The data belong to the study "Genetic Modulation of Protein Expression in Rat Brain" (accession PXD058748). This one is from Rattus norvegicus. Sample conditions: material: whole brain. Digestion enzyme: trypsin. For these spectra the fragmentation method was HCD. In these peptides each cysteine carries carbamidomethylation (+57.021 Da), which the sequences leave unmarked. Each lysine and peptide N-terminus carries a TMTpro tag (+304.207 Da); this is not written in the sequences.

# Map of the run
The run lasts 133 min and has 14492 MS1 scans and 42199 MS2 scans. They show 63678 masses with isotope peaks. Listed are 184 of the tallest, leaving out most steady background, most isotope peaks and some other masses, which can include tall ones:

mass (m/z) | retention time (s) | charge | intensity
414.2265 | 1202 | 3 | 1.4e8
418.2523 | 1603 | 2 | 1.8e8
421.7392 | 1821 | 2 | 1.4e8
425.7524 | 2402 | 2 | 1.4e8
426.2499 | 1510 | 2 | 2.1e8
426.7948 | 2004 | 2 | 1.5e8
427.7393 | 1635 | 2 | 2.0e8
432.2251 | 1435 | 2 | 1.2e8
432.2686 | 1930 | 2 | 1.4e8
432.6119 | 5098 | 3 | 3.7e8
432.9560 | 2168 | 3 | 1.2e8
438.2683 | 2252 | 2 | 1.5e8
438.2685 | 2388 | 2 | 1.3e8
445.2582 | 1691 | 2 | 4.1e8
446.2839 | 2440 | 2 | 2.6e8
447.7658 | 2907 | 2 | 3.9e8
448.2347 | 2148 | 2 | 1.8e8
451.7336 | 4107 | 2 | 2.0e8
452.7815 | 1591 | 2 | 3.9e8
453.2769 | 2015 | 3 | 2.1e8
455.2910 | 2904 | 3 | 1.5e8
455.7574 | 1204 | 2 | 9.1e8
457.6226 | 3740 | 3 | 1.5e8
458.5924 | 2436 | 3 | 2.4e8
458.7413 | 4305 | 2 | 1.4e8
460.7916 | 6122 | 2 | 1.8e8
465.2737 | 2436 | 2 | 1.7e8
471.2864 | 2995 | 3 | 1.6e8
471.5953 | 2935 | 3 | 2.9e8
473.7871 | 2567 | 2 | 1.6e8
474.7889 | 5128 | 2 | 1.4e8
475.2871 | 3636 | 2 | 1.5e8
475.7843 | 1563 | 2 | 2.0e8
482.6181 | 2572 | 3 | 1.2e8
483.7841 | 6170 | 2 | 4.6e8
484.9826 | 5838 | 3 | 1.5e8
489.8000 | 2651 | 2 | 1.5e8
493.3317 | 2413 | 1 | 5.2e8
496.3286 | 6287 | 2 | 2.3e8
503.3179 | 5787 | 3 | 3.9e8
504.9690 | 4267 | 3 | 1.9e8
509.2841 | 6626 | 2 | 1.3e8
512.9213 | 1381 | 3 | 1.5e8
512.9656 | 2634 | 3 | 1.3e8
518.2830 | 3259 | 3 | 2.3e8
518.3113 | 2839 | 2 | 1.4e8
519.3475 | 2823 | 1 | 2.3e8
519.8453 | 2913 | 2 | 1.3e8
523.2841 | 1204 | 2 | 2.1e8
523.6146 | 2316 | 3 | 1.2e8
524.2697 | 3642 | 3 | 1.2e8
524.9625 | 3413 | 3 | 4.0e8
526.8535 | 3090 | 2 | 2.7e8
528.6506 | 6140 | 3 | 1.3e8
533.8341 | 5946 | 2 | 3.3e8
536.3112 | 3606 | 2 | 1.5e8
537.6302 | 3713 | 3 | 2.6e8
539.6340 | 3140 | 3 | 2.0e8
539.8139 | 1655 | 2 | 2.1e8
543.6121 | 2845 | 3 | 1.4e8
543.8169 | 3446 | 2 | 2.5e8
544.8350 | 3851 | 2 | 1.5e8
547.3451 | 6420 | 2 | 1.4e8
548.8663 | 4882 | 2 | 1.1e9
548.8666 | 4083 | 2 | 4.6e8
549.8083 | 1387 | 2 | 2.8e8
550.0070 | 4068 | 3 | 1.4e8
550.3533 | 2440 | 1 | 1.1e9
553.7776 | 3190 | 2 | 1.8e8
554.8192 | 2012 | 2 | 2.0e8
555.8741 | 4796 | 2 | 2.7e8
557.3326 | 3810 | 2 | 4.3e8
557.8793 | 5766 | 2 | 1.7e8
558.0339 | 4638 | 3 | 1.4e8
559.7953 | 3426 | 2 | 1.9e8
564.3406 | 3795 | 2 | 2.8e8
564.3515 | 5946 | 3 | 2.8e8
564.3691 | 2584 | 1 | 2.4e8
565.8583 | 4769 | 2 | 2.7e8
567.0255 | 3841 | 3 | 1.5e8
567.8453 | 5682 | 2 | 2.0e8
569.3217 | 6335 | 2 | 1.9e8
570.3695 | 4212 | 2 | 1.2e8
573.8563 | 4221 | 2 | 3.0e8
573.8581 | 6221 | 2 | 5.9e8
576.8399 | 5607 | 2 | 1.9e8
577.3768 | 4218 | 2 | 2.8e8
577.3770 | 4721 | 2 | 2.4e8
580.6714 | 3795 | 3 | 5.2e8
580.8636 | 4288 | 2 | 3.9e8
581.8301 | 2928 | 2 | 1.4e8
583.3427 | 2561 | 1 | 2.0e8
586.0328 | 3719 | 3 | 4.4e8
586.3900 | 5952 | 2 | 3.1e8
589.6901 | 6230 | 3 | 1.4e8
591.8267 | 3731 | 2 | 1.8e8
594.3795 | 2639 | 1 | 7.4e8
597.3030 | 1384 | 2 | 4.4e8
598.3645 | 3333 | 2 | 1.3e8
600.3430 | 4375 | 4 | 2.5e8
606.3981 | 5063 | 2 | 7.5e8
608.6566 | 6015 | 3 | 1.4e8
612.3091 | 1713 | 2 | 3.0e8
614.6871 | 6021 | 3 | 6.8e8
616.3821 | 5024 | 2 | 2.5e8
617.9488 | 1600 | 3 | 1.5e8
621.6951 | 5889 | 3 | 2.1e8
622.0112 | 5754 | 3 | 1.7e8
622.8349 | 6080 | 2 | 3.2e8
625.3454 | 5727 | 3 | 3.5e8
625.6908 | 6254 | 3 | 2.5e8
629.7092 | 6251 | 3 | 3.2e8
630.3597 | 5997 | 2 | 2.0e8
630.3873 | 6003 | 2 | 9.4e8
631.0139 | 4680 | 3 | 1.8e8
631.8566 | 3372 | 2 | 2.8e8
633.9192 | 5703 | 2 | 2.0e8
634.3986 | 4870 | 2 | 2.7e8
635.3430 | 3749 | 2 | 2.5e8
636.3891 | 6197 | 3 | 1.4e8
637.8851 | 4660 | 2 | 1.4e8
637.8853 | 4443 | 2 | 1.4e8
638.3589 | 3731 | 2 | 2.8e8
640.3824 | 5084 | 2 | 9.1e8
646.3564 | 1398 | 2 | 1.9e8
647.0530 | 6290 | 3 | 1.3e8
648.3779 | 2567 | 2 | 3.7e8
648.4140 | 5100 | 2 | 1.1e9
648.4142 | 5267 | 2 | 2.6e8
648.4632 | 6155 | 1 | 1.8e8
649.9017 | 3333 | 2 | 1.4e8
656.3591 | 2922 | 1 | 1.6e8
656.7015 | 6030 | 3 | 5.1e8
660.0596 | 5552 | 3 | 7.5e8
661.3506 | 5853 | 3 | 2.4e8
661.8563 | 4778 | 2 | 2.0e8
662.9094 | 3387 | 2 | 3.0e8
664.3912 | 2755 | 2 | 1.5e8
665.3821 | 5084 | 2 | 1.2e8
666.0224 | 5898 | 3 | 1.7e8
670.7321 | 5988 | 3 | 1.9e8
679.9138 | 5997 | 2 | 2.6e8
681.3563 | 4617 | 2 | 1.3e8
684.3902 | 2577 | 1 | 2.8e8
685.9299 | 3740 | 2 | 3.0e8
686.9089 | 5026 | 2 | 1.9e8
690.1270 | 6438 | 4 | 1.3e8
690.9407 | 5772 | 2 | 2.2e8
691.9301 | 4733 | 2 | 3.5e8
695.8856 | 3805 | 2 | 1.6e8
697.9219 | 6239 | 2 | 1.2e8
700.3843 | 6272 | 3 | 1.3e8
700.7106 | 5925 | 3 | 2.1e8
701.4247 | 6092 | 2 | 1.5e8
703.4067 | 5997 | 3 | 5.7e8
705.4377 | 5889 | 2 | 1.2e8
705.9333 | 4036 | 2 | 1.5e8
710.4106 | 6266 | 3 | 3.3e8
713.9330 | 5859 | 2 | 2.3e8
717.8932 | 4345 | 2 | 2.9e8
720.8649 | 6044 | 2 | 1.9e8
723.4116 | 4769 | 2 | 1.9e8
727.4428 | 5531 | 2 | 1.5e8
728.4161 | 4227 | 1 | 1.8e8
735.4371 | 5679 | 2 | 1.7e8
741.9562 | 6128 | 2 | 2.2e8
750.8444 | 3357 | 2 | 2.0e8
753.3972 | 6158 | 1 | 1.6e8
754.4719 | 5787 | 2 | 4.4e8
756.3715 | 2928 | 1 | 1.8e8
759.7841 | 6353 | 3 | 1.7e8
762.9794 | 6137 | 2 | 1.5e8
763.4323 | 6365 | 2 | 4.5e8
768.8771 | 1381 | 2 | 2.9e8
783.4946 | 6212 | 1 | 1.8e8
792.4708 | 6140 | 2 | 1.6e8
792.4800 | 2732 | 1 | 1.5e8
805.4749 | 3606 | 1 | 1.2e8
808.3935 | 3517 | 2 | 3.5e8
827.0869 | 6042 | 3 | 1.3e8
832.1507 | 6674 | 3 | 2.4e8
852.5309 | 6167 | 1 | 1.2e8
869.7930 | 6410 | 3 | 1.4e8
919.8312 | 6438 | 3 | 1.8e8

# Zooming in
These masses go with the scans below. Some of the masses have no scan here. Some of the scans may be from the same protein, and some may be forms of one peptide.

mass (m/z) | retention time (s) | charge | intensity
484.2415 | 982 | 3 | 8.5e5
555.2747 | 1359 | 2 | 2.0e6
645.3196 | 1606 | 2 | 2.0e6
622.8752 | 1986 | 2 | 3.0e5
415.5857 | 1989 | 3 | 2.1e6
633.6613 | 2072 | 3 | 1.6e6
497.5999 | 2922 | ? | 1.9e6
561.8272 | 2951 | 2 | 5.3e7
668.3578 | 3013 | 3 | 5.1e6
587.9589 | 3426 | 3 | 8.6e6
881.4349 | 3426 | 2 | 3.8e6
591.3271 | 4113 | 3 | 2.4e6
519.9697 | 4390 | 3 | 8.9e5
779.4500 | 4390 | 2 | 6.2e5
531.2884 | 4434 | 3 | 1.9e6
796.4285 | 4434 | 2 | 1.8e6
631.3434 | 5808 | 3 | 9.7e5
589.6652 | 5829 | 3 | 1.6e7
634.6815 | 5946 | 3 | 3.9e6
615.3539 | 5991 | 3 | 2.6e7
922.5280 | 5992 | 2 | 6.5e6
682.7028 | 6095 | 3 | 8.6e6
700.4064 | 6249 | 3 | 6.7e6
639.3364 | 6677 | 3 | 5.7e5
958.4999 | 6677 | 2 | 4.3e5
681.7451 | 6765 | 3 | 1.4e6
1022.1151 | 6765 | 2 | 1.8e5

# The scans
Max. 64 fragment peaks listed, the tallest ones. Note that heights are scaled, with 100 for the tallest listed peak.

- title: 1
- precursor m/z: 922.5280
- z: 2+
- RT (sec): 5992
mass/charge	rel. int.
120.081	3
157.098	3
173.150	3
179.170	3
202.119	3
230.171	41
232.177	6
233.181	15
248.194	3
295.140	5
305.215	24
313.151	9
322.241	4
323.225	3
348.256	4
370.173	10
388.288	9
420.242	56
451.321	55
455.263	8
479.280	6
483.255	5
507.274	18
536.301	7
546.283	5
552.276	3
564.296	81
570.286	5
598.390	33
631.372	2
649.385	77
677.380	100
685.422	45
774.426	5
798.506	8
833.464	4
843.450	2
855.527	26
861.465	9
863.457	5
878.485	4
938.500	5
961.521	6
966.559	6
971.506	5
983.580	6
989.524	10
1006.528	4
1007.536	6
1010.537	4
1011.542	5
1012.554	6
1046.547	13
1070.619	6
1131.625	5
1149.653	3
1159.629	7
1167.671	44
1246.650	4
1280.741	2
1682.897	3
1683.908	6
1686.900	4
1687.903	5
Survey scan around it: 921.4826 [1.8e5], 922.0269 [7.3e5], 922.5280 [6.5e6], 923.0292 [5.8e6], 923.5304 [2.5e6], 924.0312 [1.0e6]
Assigned peaks:
y1 +K 451.321
y2 +F 598.390
y3 +S 685.422
y4 +L 798.506
y5 +G 855.527
y6 +Q 983.580
y7 +S 1070.619
y8 +P 1167.671
b1 +D 420.242
b2 +S 507.274
b3 +G 564.296
b4 +L 677.380
b5 +P 774.426
b6 +S 861.465
b7 +Q 989.524
b8 +G 1046.547
b9 +L 1159.629
y6-NH3 966.559
y8-H2O 1149.653
b3-H2O 546.283
b6-H2O 843.450
b7-H2O 971.506
a2 479.280
a3 536.301
a4 649.385
internal PSQ-H2O 295.140
internal PSQ 313.151
internal PSQG 370.173
internal PSQGL 483.255
internal PSQGLS 570.286
F immonium 120.081
whole tag 305.215
Potential peptides: {"DSGLPSQGLSFK": "high"}
From: Disks large homolog 2 (Dlg2, Q63622)

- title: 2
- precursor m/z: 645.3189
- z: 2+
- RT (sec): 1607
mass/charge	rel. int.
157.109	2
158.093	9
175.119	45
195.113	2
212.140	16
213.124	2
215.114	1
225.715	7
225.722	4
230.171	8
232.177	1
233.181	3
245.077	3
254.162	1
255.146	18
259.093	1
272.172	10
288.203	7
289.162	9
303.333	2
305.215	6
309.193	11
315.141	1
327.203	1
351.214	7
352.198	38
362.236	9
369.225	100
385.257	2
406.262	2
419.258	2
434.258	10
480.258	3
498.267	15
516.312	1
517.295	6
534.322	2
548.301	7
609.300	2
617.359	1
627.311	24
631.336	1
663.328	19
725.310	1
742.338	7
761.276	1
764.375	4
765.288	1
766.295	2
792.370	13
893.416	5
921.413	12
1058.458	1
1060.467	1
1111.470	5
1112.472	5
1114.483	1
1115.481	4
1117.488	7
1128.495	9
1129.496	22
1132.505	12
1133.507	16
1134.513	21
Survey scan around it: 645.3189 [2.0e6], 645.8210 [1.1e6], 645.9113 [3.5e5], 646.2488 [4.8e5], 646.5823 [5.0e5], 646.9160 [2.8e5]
Assigned peaks:
y1 +R 175.119
y2 +P 272.172
y3 +P 369.225
y4 +E 498.267
y5 +E 627.311
y6 +D 742.338
b1 +G 362.236
b2 +G 419.258
b3 +E 548.301
b4 +D 663.328
b5 +E 792.370
b6 +E 921.413
y1-H2O 157.109
y1-NH3 158.093
y2-H2O 254.162
y2-NH3 255.146
y3-H2O 351.214
y3-NH3 352.198
y4-H2O 480.258
y5-H2O 609.300
y6-NH3 725.310
a5 764.375
a6 893.416
internal PP 195.113
internal ED 245.077
internal EE 259.093
whole tag 305.215
Potential peptides: {"GGEDEEPPR": "high"}
From: Pseudouridylate synthase 1 homolog (Pus1, Q4KM92)

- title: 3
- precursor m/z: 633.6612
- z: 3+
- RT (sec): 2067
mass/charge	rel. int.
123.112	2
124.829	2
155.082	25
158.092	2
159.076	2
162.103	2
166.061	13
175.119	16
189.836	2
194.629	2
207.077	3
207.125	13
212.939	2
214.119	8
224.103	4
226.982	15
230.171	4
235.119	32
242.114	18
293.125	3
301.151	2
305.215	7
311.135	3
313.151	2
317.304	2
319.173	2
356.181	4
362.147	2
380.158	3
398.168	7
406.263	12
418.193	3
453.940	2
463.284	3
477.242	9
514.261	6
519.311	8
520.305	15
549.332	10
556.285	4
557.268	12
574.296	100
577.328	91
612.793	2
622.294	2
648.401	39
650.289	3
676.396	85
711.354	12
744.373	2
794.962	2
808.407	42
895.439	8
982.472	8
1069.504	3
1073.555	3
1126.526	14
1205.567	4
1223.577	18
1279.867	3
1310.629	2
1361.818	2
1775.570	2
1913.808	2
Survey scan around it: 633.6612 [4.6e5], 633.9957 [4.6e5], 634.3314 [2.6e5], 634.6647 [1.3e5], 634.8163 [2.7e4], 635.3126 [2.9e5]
Assigned peaks:
y1 +R 175.119
y3 +GS 319.173
y5 +GT 477.242
y6 +P 574.296
y7 +H 711.354
y7²⁺ 356.181
y8 +P 808.407
y9 +S 895.439
y10 +S 982.472
y11 +S 1069.504
y12 +G 1126.526
y13 +P 1223.577
b1 +T 406.263
b2 +G 463.284
b3 +G 520.305
b4 +G 577.328
b5 +V 676.396
y1-NH3 158.092
y6-H2O 556.285
y6-NH3 557.268
y13-H2O 1205.567
b10-H2O 1073.555
a4 549.332
a5 648.401
internal PG 155.082
internal GT 159.076
internal PH-CO 207.125
internal GGV 214.119
internal PGS-H2O 224.103
internal PH 235.119
internal PGS 242.114
internal PGTG 313.151
whole tag 305.215
Potential peptides: {"TGGGVPGSSSPHPGTGSR": "high"}
From: Arf-GAP with GTPase, ANK repeat and PH domain-containing protein 2 (Agap2, Q8CGU4)

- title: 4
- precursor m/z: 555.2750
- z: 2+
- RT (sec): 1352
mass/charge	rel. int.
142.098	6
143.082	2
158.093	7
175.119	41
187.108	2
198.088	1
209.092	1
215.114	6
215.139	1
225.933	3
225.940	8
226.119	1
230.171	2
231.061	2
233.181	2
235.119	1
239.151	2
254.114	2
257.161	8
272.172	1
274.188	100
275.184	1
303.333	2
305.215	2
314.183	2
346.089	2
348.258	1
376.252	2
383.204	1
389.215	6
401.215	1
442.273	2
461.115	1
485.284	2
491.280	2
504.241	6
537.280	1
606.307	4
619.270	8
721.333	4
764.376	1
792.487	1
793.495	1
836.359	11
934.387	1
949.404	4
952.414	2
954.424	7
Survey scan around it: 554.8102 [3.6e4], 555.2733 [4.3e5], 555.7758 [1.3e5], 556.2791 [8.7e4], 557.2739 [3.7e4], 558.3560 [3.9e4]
Assigned peaks:
y1 +R 175.119
y2 +V 274.188
y3 +D 389.215
y4 +D 504.241
y5 +D 619.270
b1 +A 376.252
b2 +D 491.280
b3 +D 606.307
b4 +D 721.333
b5 +D 836.359
y1-NH3 158.093
y2-NH3 257.161
a1 348.258
internal DD 231.061
internal DDD 346.089
internal DDDD 461.115
whole tag 305.215
Potential peptides: {"ADDDDVR": "high"}
From: Mitoguardin 1 (Miga1, A0A0G2K2T2)

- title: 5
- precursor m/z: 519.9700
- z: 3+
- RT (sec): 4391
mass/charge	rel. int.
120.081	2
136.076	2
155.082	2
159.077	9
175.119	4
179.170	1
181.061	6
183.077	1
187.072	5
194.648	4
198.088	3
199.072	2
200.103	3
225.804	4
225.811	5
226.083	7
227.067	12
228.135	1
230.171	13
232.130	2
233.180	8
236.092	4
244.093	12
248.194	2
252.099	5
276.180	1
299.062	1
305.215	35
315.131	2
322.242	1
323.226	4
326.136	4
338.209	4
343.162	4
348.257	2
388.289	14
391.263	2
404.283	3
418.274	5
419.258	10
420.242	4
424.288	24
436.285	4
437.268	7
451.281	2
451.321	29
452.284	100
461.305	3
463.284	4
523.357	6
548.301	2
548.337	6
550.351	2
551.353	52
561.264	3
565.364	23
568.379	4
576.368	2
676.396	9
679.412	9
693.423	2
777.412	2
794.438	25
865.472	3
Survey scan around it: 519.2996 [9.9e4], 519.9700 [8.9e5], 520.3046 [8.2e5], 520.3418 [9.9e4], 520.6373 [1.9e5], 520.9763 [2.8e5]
Assigned peaks:
y1 +K 451.321
y2 +N 565.364
y3 +Q 693.423
b1 +F 452.284
b2 +V 551.353
b3 +Q 679.412
b4 +D 794.438
b5 +A 865.472
y2-NH3 548.337
y3-NH3 676.396
b4-NH3 777.412
a1 424.288
a2 523.357
internal DA-CO 159.077
internal DA 187.072
internal AQ 200.103
internal VQ 228.135
internal QD 244.093
internal QDA 315.131
internal VQD 343.162
F immonium 120.081
whole tag 305.215
Potential peptides: {"FVQDAQNK": "high"}
From: Inositol polyphosphate-5-phosphatase F (Inpp5f, A0A8I5ZLP4)

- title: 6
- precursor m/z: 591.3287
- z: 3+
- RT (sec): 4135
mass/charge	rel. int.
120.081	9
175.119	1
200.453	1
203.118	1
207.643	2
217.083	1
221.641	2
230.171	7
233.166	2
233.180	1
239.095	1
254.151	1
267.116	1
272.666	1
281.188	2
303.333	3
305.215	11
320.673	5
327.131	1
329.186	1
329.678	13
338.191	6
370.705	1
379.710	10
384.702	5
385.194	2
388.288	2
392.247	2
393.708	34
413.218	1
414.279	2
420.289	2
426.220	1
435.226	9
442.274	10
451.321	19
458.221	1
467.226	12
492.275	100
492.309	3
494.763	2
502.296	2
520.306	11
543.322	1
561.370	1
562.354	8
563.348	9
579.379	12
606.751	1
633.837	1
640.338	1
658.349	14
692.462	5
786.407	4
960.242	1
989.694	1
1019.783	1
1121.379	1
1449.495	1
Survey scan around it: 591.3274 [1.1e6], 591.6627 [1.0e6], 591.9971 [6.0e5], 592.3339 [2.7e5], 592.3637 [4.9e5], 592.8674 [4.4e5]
Assigned peaks:
y1 +K 451.321
y2 +Q 579.379
y3 +L 692.462
b1 +H 442.274
b1²⁺ 221.641
b2 +T 543.322
b3 +D 658.349
b3²⁺ 329.678
b4 +Q 786.407
b4²⁺ 393.708
b5²⁺ +M[Oxidation] 467.226
y2-H2O 561.370
y2-NH3 562.354
b3-H2O 640.338
b3-H2O²⁺ 320.673
b4-H2O²⁺ 384.702
b4-NH3²⁺ 385.194
b5-H2O²⁺ 458.221
a1 414.279
internal TD 217.083
F immonium 120.081
whole tag 305.215
Potential peptides: {"HTDQM[Oxidation]FLQK": "high"}
From: Protein phosphatase 1F (Ppm1f, Q9WVR7)

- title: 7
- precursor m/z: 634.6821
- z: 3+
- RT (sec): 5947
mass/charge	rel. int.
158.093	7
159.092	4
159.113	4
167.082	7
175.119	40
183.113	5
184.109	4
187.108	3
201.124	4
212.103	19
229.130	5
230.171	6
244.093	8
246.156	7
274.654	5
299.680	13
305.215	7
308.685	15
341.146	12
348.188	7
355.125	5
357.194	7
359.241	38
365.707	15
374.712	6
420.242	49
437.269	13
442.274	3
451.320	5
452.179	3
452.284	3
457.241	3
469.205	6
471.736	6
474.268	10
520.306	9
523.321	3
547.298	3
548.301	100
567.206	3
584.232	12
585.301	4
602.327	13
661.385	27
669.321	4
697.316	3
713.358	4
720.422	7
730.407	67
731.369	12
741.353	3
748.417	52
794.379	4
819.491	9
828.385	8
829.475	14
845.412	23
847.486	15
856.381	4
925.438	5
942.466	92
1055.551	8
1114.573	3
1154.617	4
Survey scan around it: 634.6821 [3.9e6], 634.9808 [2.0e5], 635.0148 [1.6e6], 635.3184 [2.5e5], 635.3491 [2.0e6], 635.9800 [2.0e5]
Assigned peaks:
y1 +R 175.119
y2 +A 246.156
y3 +L 359.241
y4 +D 474.268
y5 +Q 602.327
y6 +E 731.369
y7 +N 845.412
y8 +P 942.466
y8²⁺ 471.736
y9 +L 1055.551
y10 +V 1154.617
b1 +D 420.242
b2 +Q 548.301
b3 +I 661.385
b4 +S 748.417
b5 +V 847.486
y1-NH3 158.093
y2-NH3 229.130
y4-NH3 457.241
y5-NH3 585.301
y6-H2O 713.358
y7-NH3 828.385
y8-NH3 925.438
b4-H2O 730.407
b5-H2O 829.475
a2 520.306
a4 720.422
a5 819.491
internal SV-CO 159.113
internal IS-H2O 183.113
internal PN-CO 184.109
internal SV 187.108
internal IS 201.124
internal PN 212.103
internal NE 244.093
internal PNE 341.146
internal PNEQ 469.205
internal PNEQD 584.232
internal PNEQDL 697.316
whole tag 305.215
Potential peptides: {"DQISVLPNEQDLAR": "high"}
From: C-Jun-amino-terminal kinase-interacting protein 4 (Spag9, A0A0G2K6E8)

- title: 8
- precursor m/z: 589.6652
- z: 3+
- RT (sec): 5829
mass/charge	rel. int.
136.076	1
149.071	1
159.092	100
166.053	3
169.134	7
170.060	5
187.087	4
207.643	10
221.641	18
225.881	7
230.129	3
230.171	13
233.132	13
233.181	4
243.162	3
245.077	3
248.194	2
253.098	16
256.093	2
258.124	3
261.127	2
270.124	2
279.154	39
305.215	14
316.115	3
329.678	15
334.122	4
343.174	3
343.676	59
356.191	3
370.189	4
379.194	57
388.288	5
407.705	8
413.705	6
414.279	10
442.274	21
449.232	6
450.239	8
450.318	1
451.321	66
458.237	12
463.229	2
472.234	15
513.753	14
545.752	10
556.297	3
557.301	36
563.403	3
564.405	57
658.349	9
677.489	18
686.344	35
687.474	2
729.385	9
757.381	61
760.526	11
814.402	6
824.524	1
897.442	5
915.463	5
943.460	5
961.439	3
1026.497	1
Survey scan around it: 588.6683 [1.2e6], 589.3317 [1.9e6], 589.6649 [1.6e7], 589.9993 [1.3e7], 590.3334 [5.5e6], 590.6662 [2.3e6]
Assigned peaks:
y1 +K 451.321
y2 +L 564.405
y3 +I 677.489
y4 +M[Oxidation] 824.524
b1 +H 442.274
b1²⁺ 221.641
b2 +D 557.301
b2²⁺ 279.154
b3 +E 686.344
b3²⁺ 343.676
b4 +A 757.381
b4²⁺ 379.194
b5 +W 943.460
b5²⁺ 472.234
b6²⁺ +M[Oxidation] 545.752
y4-CH4SO 760.526
b4-H2O²⁺ 370.189
b5-H2O²⁺ 463.229
b6-CH4SO 1026.497
a1 414.279
a3 658.349
a4 729.385
a5 915.463
internal AW-CO 230.129
internal M[Oxidation]I-CO 233.132
internal DE 245.077
internal AW 258.124
internal M[Oxidation]I 261.127
internal DEA 316.115
internal WM[Oxidation] 334.122
W immonium 159.092
whole tag 305.215
Potential peptides: {"HDEAWM[Oxidation]ILK": "high"}
From: Synaptic vesicle glycoprotein 2B (Sv2b, Q63564) (or a close relative)

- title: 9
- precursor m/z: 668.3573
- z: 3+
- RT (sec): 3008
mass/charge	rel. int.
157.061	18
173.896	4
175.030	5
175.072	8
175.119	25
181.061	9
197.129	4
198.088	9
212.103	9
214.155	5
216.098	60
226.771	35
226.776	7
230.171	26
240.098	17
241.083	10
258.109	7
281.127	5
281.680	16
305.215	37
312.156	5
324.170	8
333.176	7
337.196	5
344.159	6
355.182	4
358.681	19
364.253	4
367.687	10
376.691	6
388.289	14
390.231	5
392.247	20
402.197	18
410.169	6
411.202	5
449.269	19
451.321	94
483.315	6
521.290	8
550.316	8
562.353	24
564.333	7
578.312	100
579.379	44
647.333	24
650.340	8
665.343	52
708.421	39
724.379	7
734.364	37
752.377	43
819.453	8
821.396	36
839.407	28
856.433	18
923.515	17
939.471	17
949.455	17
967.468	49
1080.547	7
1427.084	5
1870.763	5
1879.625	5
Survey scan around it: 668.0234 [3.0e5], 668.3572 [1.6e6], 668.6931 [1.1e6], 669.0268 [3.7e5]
Assigned peaks:
y1 +K 451.321
y2 +Q 579.379
y3 +E 708.421
y5 +SQ 923.515
b1 +S 392.247
b2 +G 449.269
b3 +E 578.312
b4 +S 665.343
b5 +S 752.377
b6 +S 839.407
b7 +Q 967.468
b8 +L 1080.547
y2-NH3 562.353
y2-NH3²⁺ 281.680
y4-NH3 819.453
b4-H2O 647.333
b5-H2O 734.364
b6-H2O 821.396
b7-H2O 949.455
a1 364.253
a3 550.316
a5 724.379
a7 939.471
internal SS-H2O 157.061
internal SS 175.072
internal SQ-H2O 198.088
internal SQ 216.098
internal QE-H2O 240.098
internal QE 258.109
whole tag 305.215
Potential peptides: {"SGESSSQLSQEQK": "high"}
From: Protein phosphatase 1 regulatory subunit 21 (Ppp1r21, F1LYZ8)

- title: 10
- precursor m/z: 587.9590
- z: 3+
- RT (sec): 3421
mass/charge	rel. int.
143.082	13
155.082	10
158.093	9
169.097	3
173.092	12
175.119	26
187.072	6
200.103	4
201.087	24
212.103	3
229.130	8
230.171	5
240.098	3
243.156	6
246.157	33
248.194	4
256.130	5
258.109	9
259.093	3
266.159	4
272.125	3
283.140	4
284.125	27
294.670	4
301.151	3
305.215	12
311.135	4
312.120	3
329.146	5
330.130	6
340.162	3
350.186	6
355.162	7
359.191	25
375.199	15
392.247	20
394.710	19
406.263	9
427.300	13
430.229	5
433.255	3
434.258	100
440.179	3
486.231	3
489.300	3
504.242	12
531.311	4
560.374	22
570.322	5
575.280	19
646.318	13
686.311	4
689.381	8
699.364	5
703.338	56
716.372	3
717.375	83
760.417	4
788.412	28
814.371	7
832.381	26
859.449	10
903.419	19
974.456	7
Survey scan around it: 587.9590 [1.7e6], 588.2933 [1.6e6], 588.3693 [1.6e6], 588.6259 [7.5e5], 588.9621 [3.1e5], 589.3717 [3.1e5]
Assigned peaks:
y1 +R 175.119
y2 +A 246.157
y3 +E 375.199
y4 +E 504.242
y5 +A 575.280
y6 +A 646.318
y7 +G 703.338
y8 +E 832.381
y9 +A 903.419
y10 +A 974.456
b1 +E 434.258
b2 +P 531.311
b4 +GE 717.375
b5 +A 788.412
b6 +A 859.449
y1-NH3 158.093
y2-NH3 229.130
y4-H2O 486.231
y7-NH3 686.311
y8-H2O 814.371
b3-H2O 570.322
b4-H2O 699.364
a1 406.263
a4 689.381
a5 760.417
internal AA 143.082
internal PG 155.082
internal EA-CO 173.092
internal GE 187.072
internal GAA 200.103
internal EA 201.087
internal GEA-H2O 240.098
internal GEA 258.109
internal EE 259.093
internal EAA 272.125
internal PGE 284.125
internal AEE-H2O 312.120
internal GEAA 329.146
internal AEE 330.130
internal PGEA 355.162
whole tag 305.215
Potential peptides: {"EPGEAAAEGAAEEAR": "high"}
From: Golgi resident protein GCP60 (Acbd3, Q7TNY6)

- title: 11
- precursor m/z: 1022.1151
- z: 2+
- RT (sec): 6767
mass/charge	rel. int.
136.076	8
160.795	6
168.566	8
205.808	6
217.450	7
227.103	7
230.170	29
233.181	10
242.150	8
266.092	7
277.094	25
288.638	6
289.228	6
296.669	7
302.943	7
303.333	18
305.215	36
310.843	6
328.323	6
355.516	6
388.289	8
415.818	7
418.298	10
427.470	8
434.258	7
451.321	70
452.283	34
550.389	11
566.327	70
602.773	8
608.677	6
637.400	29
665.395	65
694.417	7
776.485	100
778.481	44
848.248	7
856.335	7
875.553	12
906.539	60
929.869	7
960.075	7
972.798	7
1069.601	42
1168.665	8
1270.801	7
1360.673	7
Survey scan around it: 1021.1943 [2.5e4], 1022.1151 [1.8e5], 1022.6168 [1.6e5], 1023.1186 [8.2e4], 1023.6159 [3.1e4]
Assigned peaks:
y1 +K 451.321
y2 +V 550.389
y4 +PE 776.485
y5 +V 875.553
b1 +F 452.283
b2 +N 566.327
b3 +V 665.395
b4 +L 778.481
b5 +Q 906.539
b6 +Y 1069.601
b7 +V 1168.665
a3 637.400
internal PE 227.103
internal LQ 242.150
Y immonium 136.076
whole tag 305.215
Potential peptides: {"FNVLQYVVPEVK": "high"}
From: Eukaryotic translation initiation factor 3 subunit A (Eif3a, Q1JU68)

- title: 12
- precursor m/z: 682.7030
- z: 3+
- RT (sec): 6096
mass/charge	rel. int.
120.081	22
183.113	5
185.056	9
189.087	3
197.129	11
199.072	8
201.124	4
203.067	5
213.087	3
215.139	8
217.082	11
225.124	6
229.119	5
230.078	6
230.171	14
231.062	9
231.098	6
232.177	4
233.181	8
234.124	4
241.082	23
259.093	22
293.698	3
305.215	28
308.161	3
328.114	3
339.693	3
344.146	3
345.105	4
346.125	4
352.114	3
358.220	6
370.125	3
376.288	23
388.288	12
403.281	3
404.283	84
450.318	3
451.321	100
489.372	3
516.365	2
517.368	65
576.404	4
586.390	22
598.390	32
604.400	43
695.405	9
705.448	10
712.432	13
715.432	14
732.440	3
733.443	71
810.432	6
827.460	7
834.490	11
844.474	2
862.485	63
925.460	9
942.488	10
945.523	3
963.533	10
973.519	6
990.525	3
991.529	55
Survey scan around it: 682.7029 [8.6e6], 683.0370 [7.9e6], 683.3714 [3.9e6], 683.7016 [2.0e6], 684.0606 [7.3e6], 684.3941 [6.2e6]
Assigned peaks:
y1 +K 451.321
y2 +F 598.390
y3 +N 712.432
y4 +D 827.460
y5 +D 942.488
b1 +V 404.283
b2 +L 517.368
b3 +S 604.400
b4 +E 733.443
b5 +E 862.485
b6 +E 991.529
y3-NH3 695.405
y4-NH3 810.432
y5-NH3 925.460
b3-H2O 586.390
b4-H2O 715.432
b5-H2O 844.474
b6-H2O 973.519
a1 376.288
a2 489.372
a3 576.404
a4 705.448
a5 834.490
a6 963.533
internal LS-H2O 183.113
internal SE-CO 189.087
internal SE-H2O 199.072
internal LS 201.124
internal DD-CO 203.067
internal SE 217.082
internal ID 229.119
internal DN 230.078
internal DD 231.062
internal EE-CO 231.098
internal EE-H2O 241.082
internal EE 259.093
internal SEE-H2O 328.114
internal IDD 344.146
internal DDN 345.105
internal SEE 346.125
F immonium 120.081
whole tag 305.215
Potential peptides: {"VLSEEEIDDNFK": "high"}
From: Calpain-1 catalytic subunit (Capn1, P97571)

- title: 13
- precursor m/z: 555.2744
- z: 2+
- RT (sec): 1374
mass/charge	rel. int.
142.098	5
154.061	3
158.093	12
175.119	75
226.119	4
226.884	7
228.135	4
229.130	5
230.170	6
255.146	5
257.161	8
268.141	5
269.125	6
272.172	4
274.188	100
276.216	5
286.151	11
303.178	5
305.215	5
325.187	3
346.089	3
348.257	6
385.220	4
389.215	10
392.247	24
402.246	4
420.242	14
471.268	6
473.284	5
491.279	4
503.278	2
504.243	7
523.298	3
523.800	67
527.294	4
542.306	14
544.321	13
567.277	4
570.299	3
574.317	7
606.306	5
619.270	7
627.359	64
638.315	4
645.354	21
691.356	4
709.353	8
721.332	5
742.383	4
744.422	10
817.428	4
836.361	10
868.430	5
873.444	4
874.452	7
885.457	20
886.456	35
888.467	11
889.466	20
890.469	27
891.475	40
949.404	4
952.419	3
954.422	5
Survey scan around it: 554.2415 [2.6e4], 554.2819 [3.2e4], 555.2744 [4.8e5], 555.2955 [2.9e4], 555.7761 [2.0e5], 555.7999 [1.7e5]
Same precursor as scan 4 and at about the same time. The peaks in common include that scan's b3, b4, b5, y1, y2, y3, y4 and y5.
Assigned peaks:
y1 +R 175.119
y2 +V 274.188
y3 +D 389.215
y4 +D 504.243
y5 +D 619.270
b2 +AD 491.279
b3 +D 606.306
b4 +D 721.332
b5 +D 836.361
y1-NH3 158.093
y2-NH3 257.161
a1 348.257
internal DDD 346.089
whole tag 305.215
Potential peptides: {"ADDDDVR": "fairly high"}
From: Mitoguardin 1 (Miga1, A0A0G2K2T2)

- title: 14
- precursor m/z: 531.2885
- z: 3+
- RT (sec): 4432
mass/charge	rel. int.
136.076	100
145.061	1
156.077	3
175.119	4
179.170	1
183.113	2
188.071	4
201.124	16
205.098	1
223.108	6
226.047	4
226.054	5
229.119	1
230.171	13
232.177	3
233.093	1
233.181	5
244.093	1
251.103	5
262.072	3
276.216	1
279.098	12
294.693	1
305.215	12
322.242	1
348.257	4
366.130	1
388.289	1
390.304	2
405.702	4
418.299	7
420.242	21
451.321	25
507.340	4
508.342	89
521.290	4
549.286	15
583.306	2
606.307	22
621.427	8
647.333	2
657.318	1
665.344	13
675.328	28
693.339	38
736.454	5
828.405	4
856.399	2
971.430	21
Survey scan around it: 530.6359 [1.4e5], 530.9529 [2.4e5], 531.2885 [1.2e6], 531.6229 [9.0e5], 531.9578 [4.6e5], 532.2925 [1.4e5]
Assigned peaks:
y1 +K 451.321
y2 +G 508.342
y3 +L 621.427
y4 +D 736.454
b1 +D 420.242
b2 +E 549.286
b3 +G 606.307
b4 +S 693.339
b5 +Y 856.399
b6 +D 971.430
b4-H2O 675.328
a2 521.290
a4 665.344
a5 828.405
internal GS 145.061
internal DL-CO 201.124
internal SY-CO 223.108
internal DL 229.119
internal SY-H2O 233.093
internal SY 251.103
internal YD 279.098
internal SYD 366.130
Y immonium 136.076
whole tag 305.215
Potential peptides: {"DEGSYDLGK": "high"}
From: Syndecan-4 (Sdc4, P34901)

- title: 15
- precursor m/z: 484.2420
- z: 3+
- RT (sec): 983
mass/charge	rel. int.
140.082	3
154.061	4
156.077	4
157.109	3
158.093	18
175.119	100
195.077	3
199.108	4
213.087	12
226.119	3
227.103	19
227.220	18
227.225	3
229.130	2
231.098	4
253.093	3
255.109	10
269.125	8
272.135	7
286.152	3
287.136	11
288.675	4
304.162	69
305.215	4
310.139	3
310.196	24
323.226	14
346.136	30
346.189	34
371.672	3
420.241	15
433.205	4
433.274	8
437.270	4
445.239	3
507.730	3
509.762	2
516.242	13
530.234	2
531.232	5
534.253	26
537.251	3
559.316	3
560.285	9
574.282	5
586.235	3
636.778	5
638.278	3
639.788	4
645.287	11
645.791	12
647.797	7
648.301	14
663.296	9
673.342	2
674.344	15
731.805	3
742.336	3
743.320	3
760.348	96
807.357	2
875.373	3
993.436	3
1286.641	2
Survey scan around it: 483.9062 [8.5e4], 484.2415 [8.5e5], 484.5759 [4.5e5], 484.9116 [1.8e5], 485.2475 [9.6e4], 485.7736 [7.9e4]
Assigned peaks:
y1 +R 175.119
y2 +E 304.162
y3 +E 433.205
y4 +T 534.253
y5 +E 663.296
y6 +P 760.348
y7 +D 875.373
y8²⁺ +R 516.242
b1 +D 420.241
b2²⁺ +R 288.675
b3²⁺ +D 346.189
b6²⁺ +PET 509.762
b7²⁺ +E 574.282
y1-H2O 157.109
y1-NH3 158.093
y2-H2O 286.152
y2-NH3 287.136
y5-H2O 645.287
y6-H2O 742.336
y6-NH3 743.320
y6-H2O²⁺ 371.672
y8-NH3²⁺ 507.730
b2-NH3 559.316
b3-NH3 674.344
internal PE-CO 199.108
internal DP 213.087
internal PE 227.103
internal ET 231.098
internal RD 272.135
internal PETEE 586.235
whole tag 305.215
Potential peptides: {"DRDPETEER": "high"}
From: DIS3-like exonuclease 1 (Dis3l, Q5U2P0)

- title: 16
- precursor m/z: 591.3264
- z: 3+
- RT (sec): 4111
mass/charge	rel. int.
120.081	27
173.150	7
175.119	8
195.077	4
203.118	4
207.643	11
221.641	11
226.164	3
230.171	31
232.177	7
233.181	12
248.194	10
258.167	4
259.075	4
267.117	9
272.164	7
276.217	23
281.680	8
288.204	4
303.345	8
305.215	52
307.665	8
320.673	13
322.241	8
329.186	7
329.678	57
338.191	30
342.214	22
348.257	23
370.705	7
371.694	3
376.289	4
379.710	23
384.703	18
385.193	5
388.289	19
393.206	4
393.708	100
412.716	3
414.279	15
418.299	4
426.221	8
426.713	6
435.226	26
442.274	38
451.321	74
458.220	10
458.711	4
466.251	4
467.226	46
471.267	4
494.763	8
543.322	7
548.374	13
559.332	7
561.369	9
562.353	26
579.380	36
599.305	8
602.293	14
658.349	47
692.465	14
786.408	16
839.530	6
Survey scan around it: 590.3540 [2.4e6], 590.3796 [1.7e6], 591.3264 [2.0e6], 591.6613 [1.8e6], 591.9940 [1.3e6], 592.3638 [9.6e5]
The same precursor as scan 6 and at about the same time. Shared peaks include scan 6's b3, b3²⁺, b4, b4²⁺, b5²⁺, y1, y2 and y3.
Assigned peaks:
y1 +K 451.321
y1²⁺ 226.164
y2 +Q 579.380
y3 +L 692.465
y4 +F 839.530
b1 +H 442.274
b1²⁺ 221.641
b2 +T 543.322
b2²⁺ 272.164
b3 +D 658.349
b3²⁺ 329.678
b4 +Q 786.408
b4²⁺ 393.708
b5²⁺ +M[Oxidation] 467.226
y2-H2O 561.369
y2-NH3 562.353
y2-NH3²⁺ 281.680
b3-H2O²⁺ 320.673
b4-H2O²⁺ 384.703
b4-NH3²⁺ 385.193
b5-H2O²⁺ 458.220
b5-NH3²⁺ 458.711
a1 414.279
F immonium 120.081
whole tag 305.215
Potential peptides: {"HTDQM[Oxidation]FLQK": "high"}
From: Protein phosphatase 1F (Ppm1f, Q9WVR7)

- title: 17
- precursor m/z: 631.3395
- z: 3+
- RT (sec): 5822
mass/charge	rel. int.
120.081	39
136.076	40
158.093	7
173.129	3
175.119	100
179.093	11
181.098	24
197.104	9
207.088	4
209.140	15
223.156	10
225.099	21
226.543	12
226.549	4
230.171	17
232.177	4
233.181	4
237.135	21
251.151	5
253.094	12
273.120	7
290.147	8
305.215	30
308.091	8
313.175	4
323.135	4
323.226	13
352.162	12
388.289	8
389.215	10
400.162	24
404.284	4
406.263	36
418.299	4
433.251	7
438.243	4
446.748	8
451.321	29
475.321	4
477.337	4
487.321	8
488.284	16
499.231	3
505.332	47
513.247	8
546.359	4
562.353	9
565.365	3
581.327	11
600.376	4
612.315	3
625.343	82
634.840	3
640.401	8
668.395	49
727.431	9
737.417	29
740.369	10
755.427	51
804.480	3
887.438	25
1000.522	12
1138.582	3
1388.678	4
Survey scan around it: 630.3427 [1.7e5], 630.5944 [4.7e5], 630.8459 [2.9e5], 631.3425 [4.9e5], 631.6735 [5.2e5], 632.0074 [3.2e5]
Assigned peaks:
y1 +R 175.119
y2 +D 290.147
y3 +V 389.215
y4 +V 488.284
y5 +H 625.343
y5²⁺ 313.175
y6 +D 740.369
y7 +F 887.438
y8 +L 1000.522
b1 +T 406.263
b2 +V 505.332
b3 +Y 668.395
b4 +S 755.427
b5²⁺ +H 446.748
y1-NH3 158.093
y2-NH3 273.120
b2-H2O 487.321
b4-H2O 737.417
a2 477.337
a3 640.401
a4 727.431
internal SH-CO 197.104
internal SH-H2O 207.088
internal HV-CO 209.140
internal HL-CO 223.156
internal SH 225.099
internal HV 237.135
internal HL 251.151
internal DH 253.094
internal DHV 352.162
internal FDH 400.162
internal FDHV 499.231
internal HLFD 513.247
F immonium 120.081
Y immonium 136.076
whole tag 305.215
Potential peptides: {"TVYSHLFDHVVDR": "high"}
From: Unconventional myosin-VI (Myo6, A0A8I6ACM8)

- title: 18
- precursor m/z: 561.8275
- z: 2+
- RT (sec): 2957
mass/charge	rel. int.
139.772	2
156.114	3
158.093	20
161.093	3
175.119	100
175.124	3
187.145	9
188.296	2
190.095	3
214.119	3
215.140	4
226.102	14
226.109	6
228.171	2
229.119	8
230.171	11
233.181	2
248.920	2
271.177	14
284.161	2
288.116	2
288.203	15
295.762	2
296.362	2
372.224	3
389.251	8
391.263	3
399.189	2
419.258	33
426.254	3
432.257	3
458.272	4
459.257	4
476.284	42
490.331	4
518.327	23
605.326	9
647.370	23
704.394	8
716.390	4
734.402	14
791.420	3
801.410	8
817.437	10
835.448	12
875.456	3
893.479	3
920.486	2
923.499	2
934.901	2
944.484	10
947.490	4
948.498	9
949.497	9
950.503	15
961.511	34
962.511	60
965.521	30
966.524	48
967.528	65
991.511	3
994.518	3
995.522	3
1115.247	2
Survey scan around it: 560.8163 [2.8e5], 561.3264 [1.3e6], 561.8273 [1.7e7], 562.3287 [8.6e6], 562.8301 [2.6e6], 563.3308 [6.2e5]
Assigned peaks:
y1 +R 175.119
y2 +L 288.203
y3 +T 389.251
y4 +S 476.284
y5 +E 605.326
y6 +V 704.394
b1 +N 419.258
b2 +V 518.327
b3 +E 647.370
b4 +S 734.402
b5 +T 835.448
y1-NH3 158.093
y2-NH3 271.177
y3-NH3 372.224
y4-H2O 458.272
y4-NH3 459.257
b4-H2O 716.390
b5-H2O 817.437
a1 391.263
a2 490.331
internal TL-CO 187.145
internal TL 215.140
internal VE 229.119
Potential peptides: {"NVESTLR": "high"}
From: Rho-associated protein kinase 2 (Rock2, Q62868)

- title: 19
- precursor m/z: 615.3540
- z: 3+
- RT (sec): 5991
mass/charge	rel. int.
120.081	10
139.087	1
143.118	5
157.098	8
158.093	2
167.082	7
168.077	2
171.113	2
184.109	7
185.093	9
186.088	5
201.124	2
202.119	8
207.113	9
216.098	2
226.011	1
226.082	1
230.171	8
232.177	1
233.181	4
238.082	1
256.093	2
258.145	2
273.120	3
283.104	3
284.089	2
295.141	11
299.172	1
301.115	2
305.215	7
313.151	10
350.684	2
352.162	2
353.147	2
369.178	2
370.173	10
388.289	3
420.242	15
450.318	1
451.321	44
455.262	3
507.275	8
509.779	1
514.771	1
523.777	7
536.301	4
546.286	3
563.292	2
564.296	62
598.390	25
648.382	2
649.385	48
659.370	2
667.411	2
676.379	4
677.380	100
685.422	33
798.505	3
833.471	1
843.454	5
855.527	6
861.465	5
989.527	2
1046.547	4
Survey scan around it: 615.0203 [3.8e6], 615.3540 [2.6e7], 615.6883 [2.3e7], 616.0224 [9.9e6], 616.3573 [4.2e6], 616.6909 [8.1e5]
Same neutral mass as scan 1, at another charge and at about the same time. Shared peaks include scan 1's b6, b7, b8, y1, y2, y3, y4 and y5.
Assigned peaks:
y1 +K 451.321
y2 +F 598.390
y3 +S 685.422
y4 +L 798.505
y5 +G 855.527
b1 +D 420.242
b2 +S 507.275
b3 +G 564.296
b4 +L 677.380
b6 +PS 861.465
b7 +Q 989.527
b8 +G 1046.547
y3-H2O 667.411
b3-H2O 546.286
b4-H2O 659.370
b6-H2O 843.454
a3 536.301
a4 649.385
a6 833.471
internal GL-CO 143.118
internal PS-CO 157.098
internal QG-CO 158.093
internal PS-H2O 167.082
internal GL 171.113
internal PS 185.093
internal QG 186.088
internal LS 201.124
internal SQ 216.098
internal SGL 258.145
internal SQG 273.120
internal PSQ-H2O 295.141
internal QGL 299.172
internal PSQ 313.151
internal PSQG 370.173
F immonium 120.081
whole tag 305.215
Potential peptides: {"DSGLPSQGLSFK": "high"}
From: Disks large homolog 2 (Dlg2, Q63622)

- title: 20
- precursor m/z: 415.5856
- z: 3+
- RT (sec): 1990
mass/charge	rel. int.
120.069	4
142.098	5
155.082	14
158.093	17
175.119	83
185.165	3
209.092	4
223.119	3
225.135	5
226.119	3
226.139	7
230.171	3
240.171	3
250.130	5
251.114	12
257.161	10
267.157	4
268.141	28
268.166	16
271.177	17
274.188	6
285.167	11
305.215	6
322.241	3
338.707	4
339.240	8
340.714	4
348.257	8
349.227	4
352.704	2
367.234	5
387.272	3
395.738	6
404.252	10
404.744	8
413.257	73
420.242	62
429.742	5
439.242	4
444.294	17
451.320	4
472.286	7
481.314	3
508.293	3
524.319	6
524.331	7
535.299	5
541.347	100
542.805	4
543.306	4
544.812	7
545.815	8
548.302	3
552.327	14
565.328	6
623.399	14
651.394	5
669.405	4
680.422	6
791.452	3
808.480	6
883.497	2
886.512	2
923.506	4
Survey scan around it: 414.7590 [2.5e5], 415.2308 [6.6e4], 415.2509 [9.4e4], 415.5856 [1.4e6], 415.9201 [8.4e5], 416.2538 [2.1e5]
Assigned peaks:
y1 +R 175.119
y2 +V 274.188
y3 +L 387.272
y4 +G 444.294
y5 +P 541.347
y5²⁺ 271.177
y6²⁺ +R 349.227
y7²⁺ +Q 413.257
b1 +D 420.242
b2 +Q 548.302
b3²⁺ +R 352.704
b5²⁺ +PG 429.742
y1-NH3 158.093
y2-NH3 257.161
y5-NH3 524.319
y6-NH3 680.422
y6-NH3²⁺ 340.714
y7-NH3 808.480
y7-NH3²⁺ 404.744
internal PG 155.082
internal PGL 268.166
internal QR 285.167
internal PGLV 367.234
internal QRPG 439.242
whole tag 305.215
Potential peptides: {"DQRPGLVR": "high"}
From: Receptor-type tyrosine-protein phosphatase-like N (Ptprn, Q63259)

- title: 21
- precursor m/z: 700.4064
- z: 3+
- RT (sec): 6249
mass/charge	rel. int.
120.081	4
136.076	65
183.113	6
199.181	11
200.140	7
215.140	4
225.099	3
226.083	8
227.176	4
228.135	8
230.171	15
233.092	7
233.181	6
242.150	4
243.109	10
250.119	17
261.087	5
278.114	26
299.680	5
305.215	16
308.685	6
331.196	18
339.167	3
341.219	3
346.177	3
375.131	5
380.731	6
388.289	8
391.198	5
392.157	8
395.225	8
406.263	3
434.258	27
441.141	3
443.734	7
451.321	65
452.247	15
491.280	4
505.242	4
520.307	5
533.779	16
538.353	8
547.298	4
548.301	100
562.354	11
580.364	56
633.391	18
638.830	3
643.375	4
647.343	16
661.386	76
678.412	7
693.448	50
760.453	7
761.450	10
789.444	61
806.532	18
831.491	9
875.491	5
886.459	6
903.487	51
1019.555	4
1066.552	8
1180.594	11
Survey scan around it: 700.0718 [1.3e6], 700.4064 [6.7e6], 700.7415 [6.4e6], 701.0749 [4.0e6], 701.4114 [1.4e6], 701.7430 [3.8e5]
Assigned peaks:
y1 +K 451.321
y2 +E 580.364
y3 +L 693.448
y4 +L 806.532
b1 +E 434.258
b2 +N 548.301
b3 +L 661.386
b4 +Q 789.444
b5 +N 903.487
b6 +Y 1066.552
b7 +N 1180.594
y2-H2O 562.354
b3-H2O 643.375
b5-NH3 886.459
a1 406.263
a2 520.307
a3 633.391
a4 761.450
a5 875.491
internal LL-CO 199.181
internal NL-CO 200.140
internal LL 227.176
internal NL 228.135
internal LQ 242.150
internal QN 243.109
internal NY-CO 250.119
internal NY 278.114
internal NLL 341.219
internal YNL 391.198
internal NYN 392.157
internal NYNL 505.242
Y immonium 136.076
whole tag 305.215
Potential peptides: {"ENLQNYNLLLEK": "high"}
From: SKI3 subunit of superkiller complex (Skic3, D3ZL50)

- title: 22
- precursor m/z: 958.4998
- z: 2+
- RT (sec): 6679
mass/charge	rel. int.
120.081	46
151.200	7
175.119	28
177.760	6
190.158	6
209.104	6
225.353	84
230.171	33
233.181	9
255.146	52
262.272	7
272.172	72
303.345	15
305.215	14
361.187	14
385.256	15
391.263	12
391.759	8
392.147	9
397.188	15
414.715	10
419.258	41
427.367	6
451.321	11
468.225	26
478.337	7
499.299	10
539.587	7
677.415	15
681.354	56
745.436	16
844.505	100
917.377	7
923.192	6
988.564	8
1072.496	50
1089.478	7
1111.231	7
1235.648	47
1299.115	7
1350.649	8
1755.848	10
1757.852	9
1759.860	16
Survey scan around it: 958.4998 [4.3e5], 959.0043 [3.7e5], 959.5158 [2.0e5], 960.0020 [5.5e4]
Assigned peaks:
y1 +R 175.119
y2 +P 272.172
y3 +I 385.256
y4 +N 499.299
y6 +FV 745.436
y7 +V 844.505
y10 +FED 1235.648
b1 +N 419.258
b3 +FD 681.354
b6 +FED 1072.496
y2-NH3 255.146
a1 391.263
internal FVN 361.187
internal DFE 392.147
F immonium 120.081
whole tag 305.215
Potential peptides: {"NFDFEDVFVNIPR": "high"}
From: NADH dehydrogenase [ubiquinone] 1 alpha subcomplex subunit 9, mitochondrial (Ndufa9, Q5BK63)

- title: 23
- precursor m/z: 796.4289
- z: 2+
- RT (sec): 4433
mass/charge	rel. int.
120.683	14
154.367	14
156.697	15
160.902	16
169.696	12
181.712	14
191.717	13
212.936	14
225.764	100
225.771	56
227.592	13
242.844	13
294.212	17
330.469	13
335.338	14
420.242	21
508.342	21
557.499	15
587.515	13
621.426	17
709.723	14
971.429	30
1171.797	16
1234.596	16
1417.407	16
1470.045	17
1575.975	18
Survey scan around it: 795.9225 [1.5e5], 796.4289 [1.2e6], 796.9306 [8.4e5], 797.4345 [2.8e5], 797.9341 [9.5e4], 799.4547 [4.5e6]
Same neutral mass as scan 14, in a different charge state and at about the same time. The peaks in common include that scan's b1, b6, y2 and y3.
Assigned peaks:
y2 +GK 508.342
y3 +L 621.426
b1 +D 420.242
b6 971.429
Potential peptides: {"DEGSYDLGK": "fairly high"}
From: Syndecan-4 (Sdc4, P34901)

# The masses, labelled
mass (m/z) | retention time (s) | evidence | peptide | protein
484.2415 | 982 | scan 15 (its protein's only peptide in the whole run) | DRDPETEER | Dis3l (rests on one peptide)
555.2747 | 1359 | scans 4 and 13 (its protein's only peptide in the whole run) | ADDDDVR | Miga1 (rests on one peptide)
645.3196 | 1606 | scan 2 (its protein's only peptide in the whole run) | GGEDEEPPR | Pus1 (rests on one peptide)
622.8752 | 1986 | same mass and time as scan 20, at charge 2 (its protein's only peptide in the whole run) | DQRPGLVR | Ptprn (rests on one peptide)
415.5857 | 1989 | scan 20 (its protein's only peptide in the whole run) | DQRPGLVR | Ptprn (rests on one peptide)
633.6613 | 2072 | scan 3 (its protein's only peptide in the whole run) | TGGGVPGSSSPHPGTGSR | Agap2 (rests on one peptide)
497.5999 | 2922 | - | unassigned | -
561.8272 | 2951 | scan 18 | NVESTLR | Rock2
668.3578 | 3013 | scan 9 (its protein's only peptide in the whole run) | SGESSSQLSQEQK | Ppp1r21 (rests on one peptide)
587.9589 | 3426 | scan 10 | EPGEAAAEGAAEEAR | Acbd3
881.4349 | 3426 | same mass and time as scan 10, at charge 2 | EPGEAAAEGAAEEAR | Acbd3
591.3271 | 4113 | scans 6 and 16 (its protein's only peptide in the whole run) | HTDQM[Oxidation]FLQK | Ppm1f (rests on one peptide)
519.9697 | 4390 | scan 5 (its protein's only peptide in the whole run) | FVQDAQNK | Inpp5f (rests on one peptide)
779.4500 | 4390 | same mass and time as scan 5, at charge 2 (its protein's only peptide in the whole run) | FVQDAQNK | Inpp5f (rests on one peptide)
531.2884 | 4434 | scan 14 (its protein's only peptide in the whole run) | DEGSYDLGK | Sdc4 (rests on one peptide)
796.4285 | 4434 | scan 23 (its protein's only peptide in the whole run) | DEGSYDLGK | Sdc4 (rests on one peptide)
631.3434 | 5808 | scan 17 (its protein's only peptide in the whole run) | TVYSHLFDHVVDR | Myo6 (rests on one peptide)
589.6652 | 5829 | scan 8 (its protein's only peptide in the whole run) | HDEAWM[Oxidation]ILK | Sv2b (or a close relative) (rests on one peptide)
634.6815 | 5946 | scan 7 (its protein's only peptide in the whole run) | DQISVLPNEQDLAR | Spag9 (rests on one peptide)
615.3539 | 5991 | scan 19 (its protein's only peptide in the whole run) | DSGLPSQGLSFK | Dlg2 (rests on one peptide)
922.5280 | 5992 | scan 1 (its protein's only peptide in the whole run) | DSGLPSQGLSFK | Dlg2 (rests on one peptide)
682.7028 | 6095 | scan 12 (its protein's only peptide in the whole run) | VLSEEEIDDNFK | Capn1 (rests on one peptide)
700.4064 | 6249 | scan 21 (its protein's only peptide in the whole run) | ENLQNYNLLLEK | Skic3 (rests on one peptide)
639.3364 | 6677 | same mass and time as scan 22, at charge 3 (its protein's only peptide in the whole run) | NFDFEDVFVNIPR | Ndufa9 (rests on one peptide)
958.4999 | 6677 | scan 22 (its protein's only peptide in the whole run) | NFDFEDVFVNIPR | Ndufa9 (rests on one peptide)
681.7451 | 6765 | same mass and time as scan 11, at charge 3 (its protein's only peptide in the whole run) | FNVLQYVVPEVK | Eif3a (rests on one peptide)
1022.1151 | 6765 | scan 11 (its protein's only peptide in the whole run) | FNVLQYVVPEVK | Eif3a (rests on one peptide)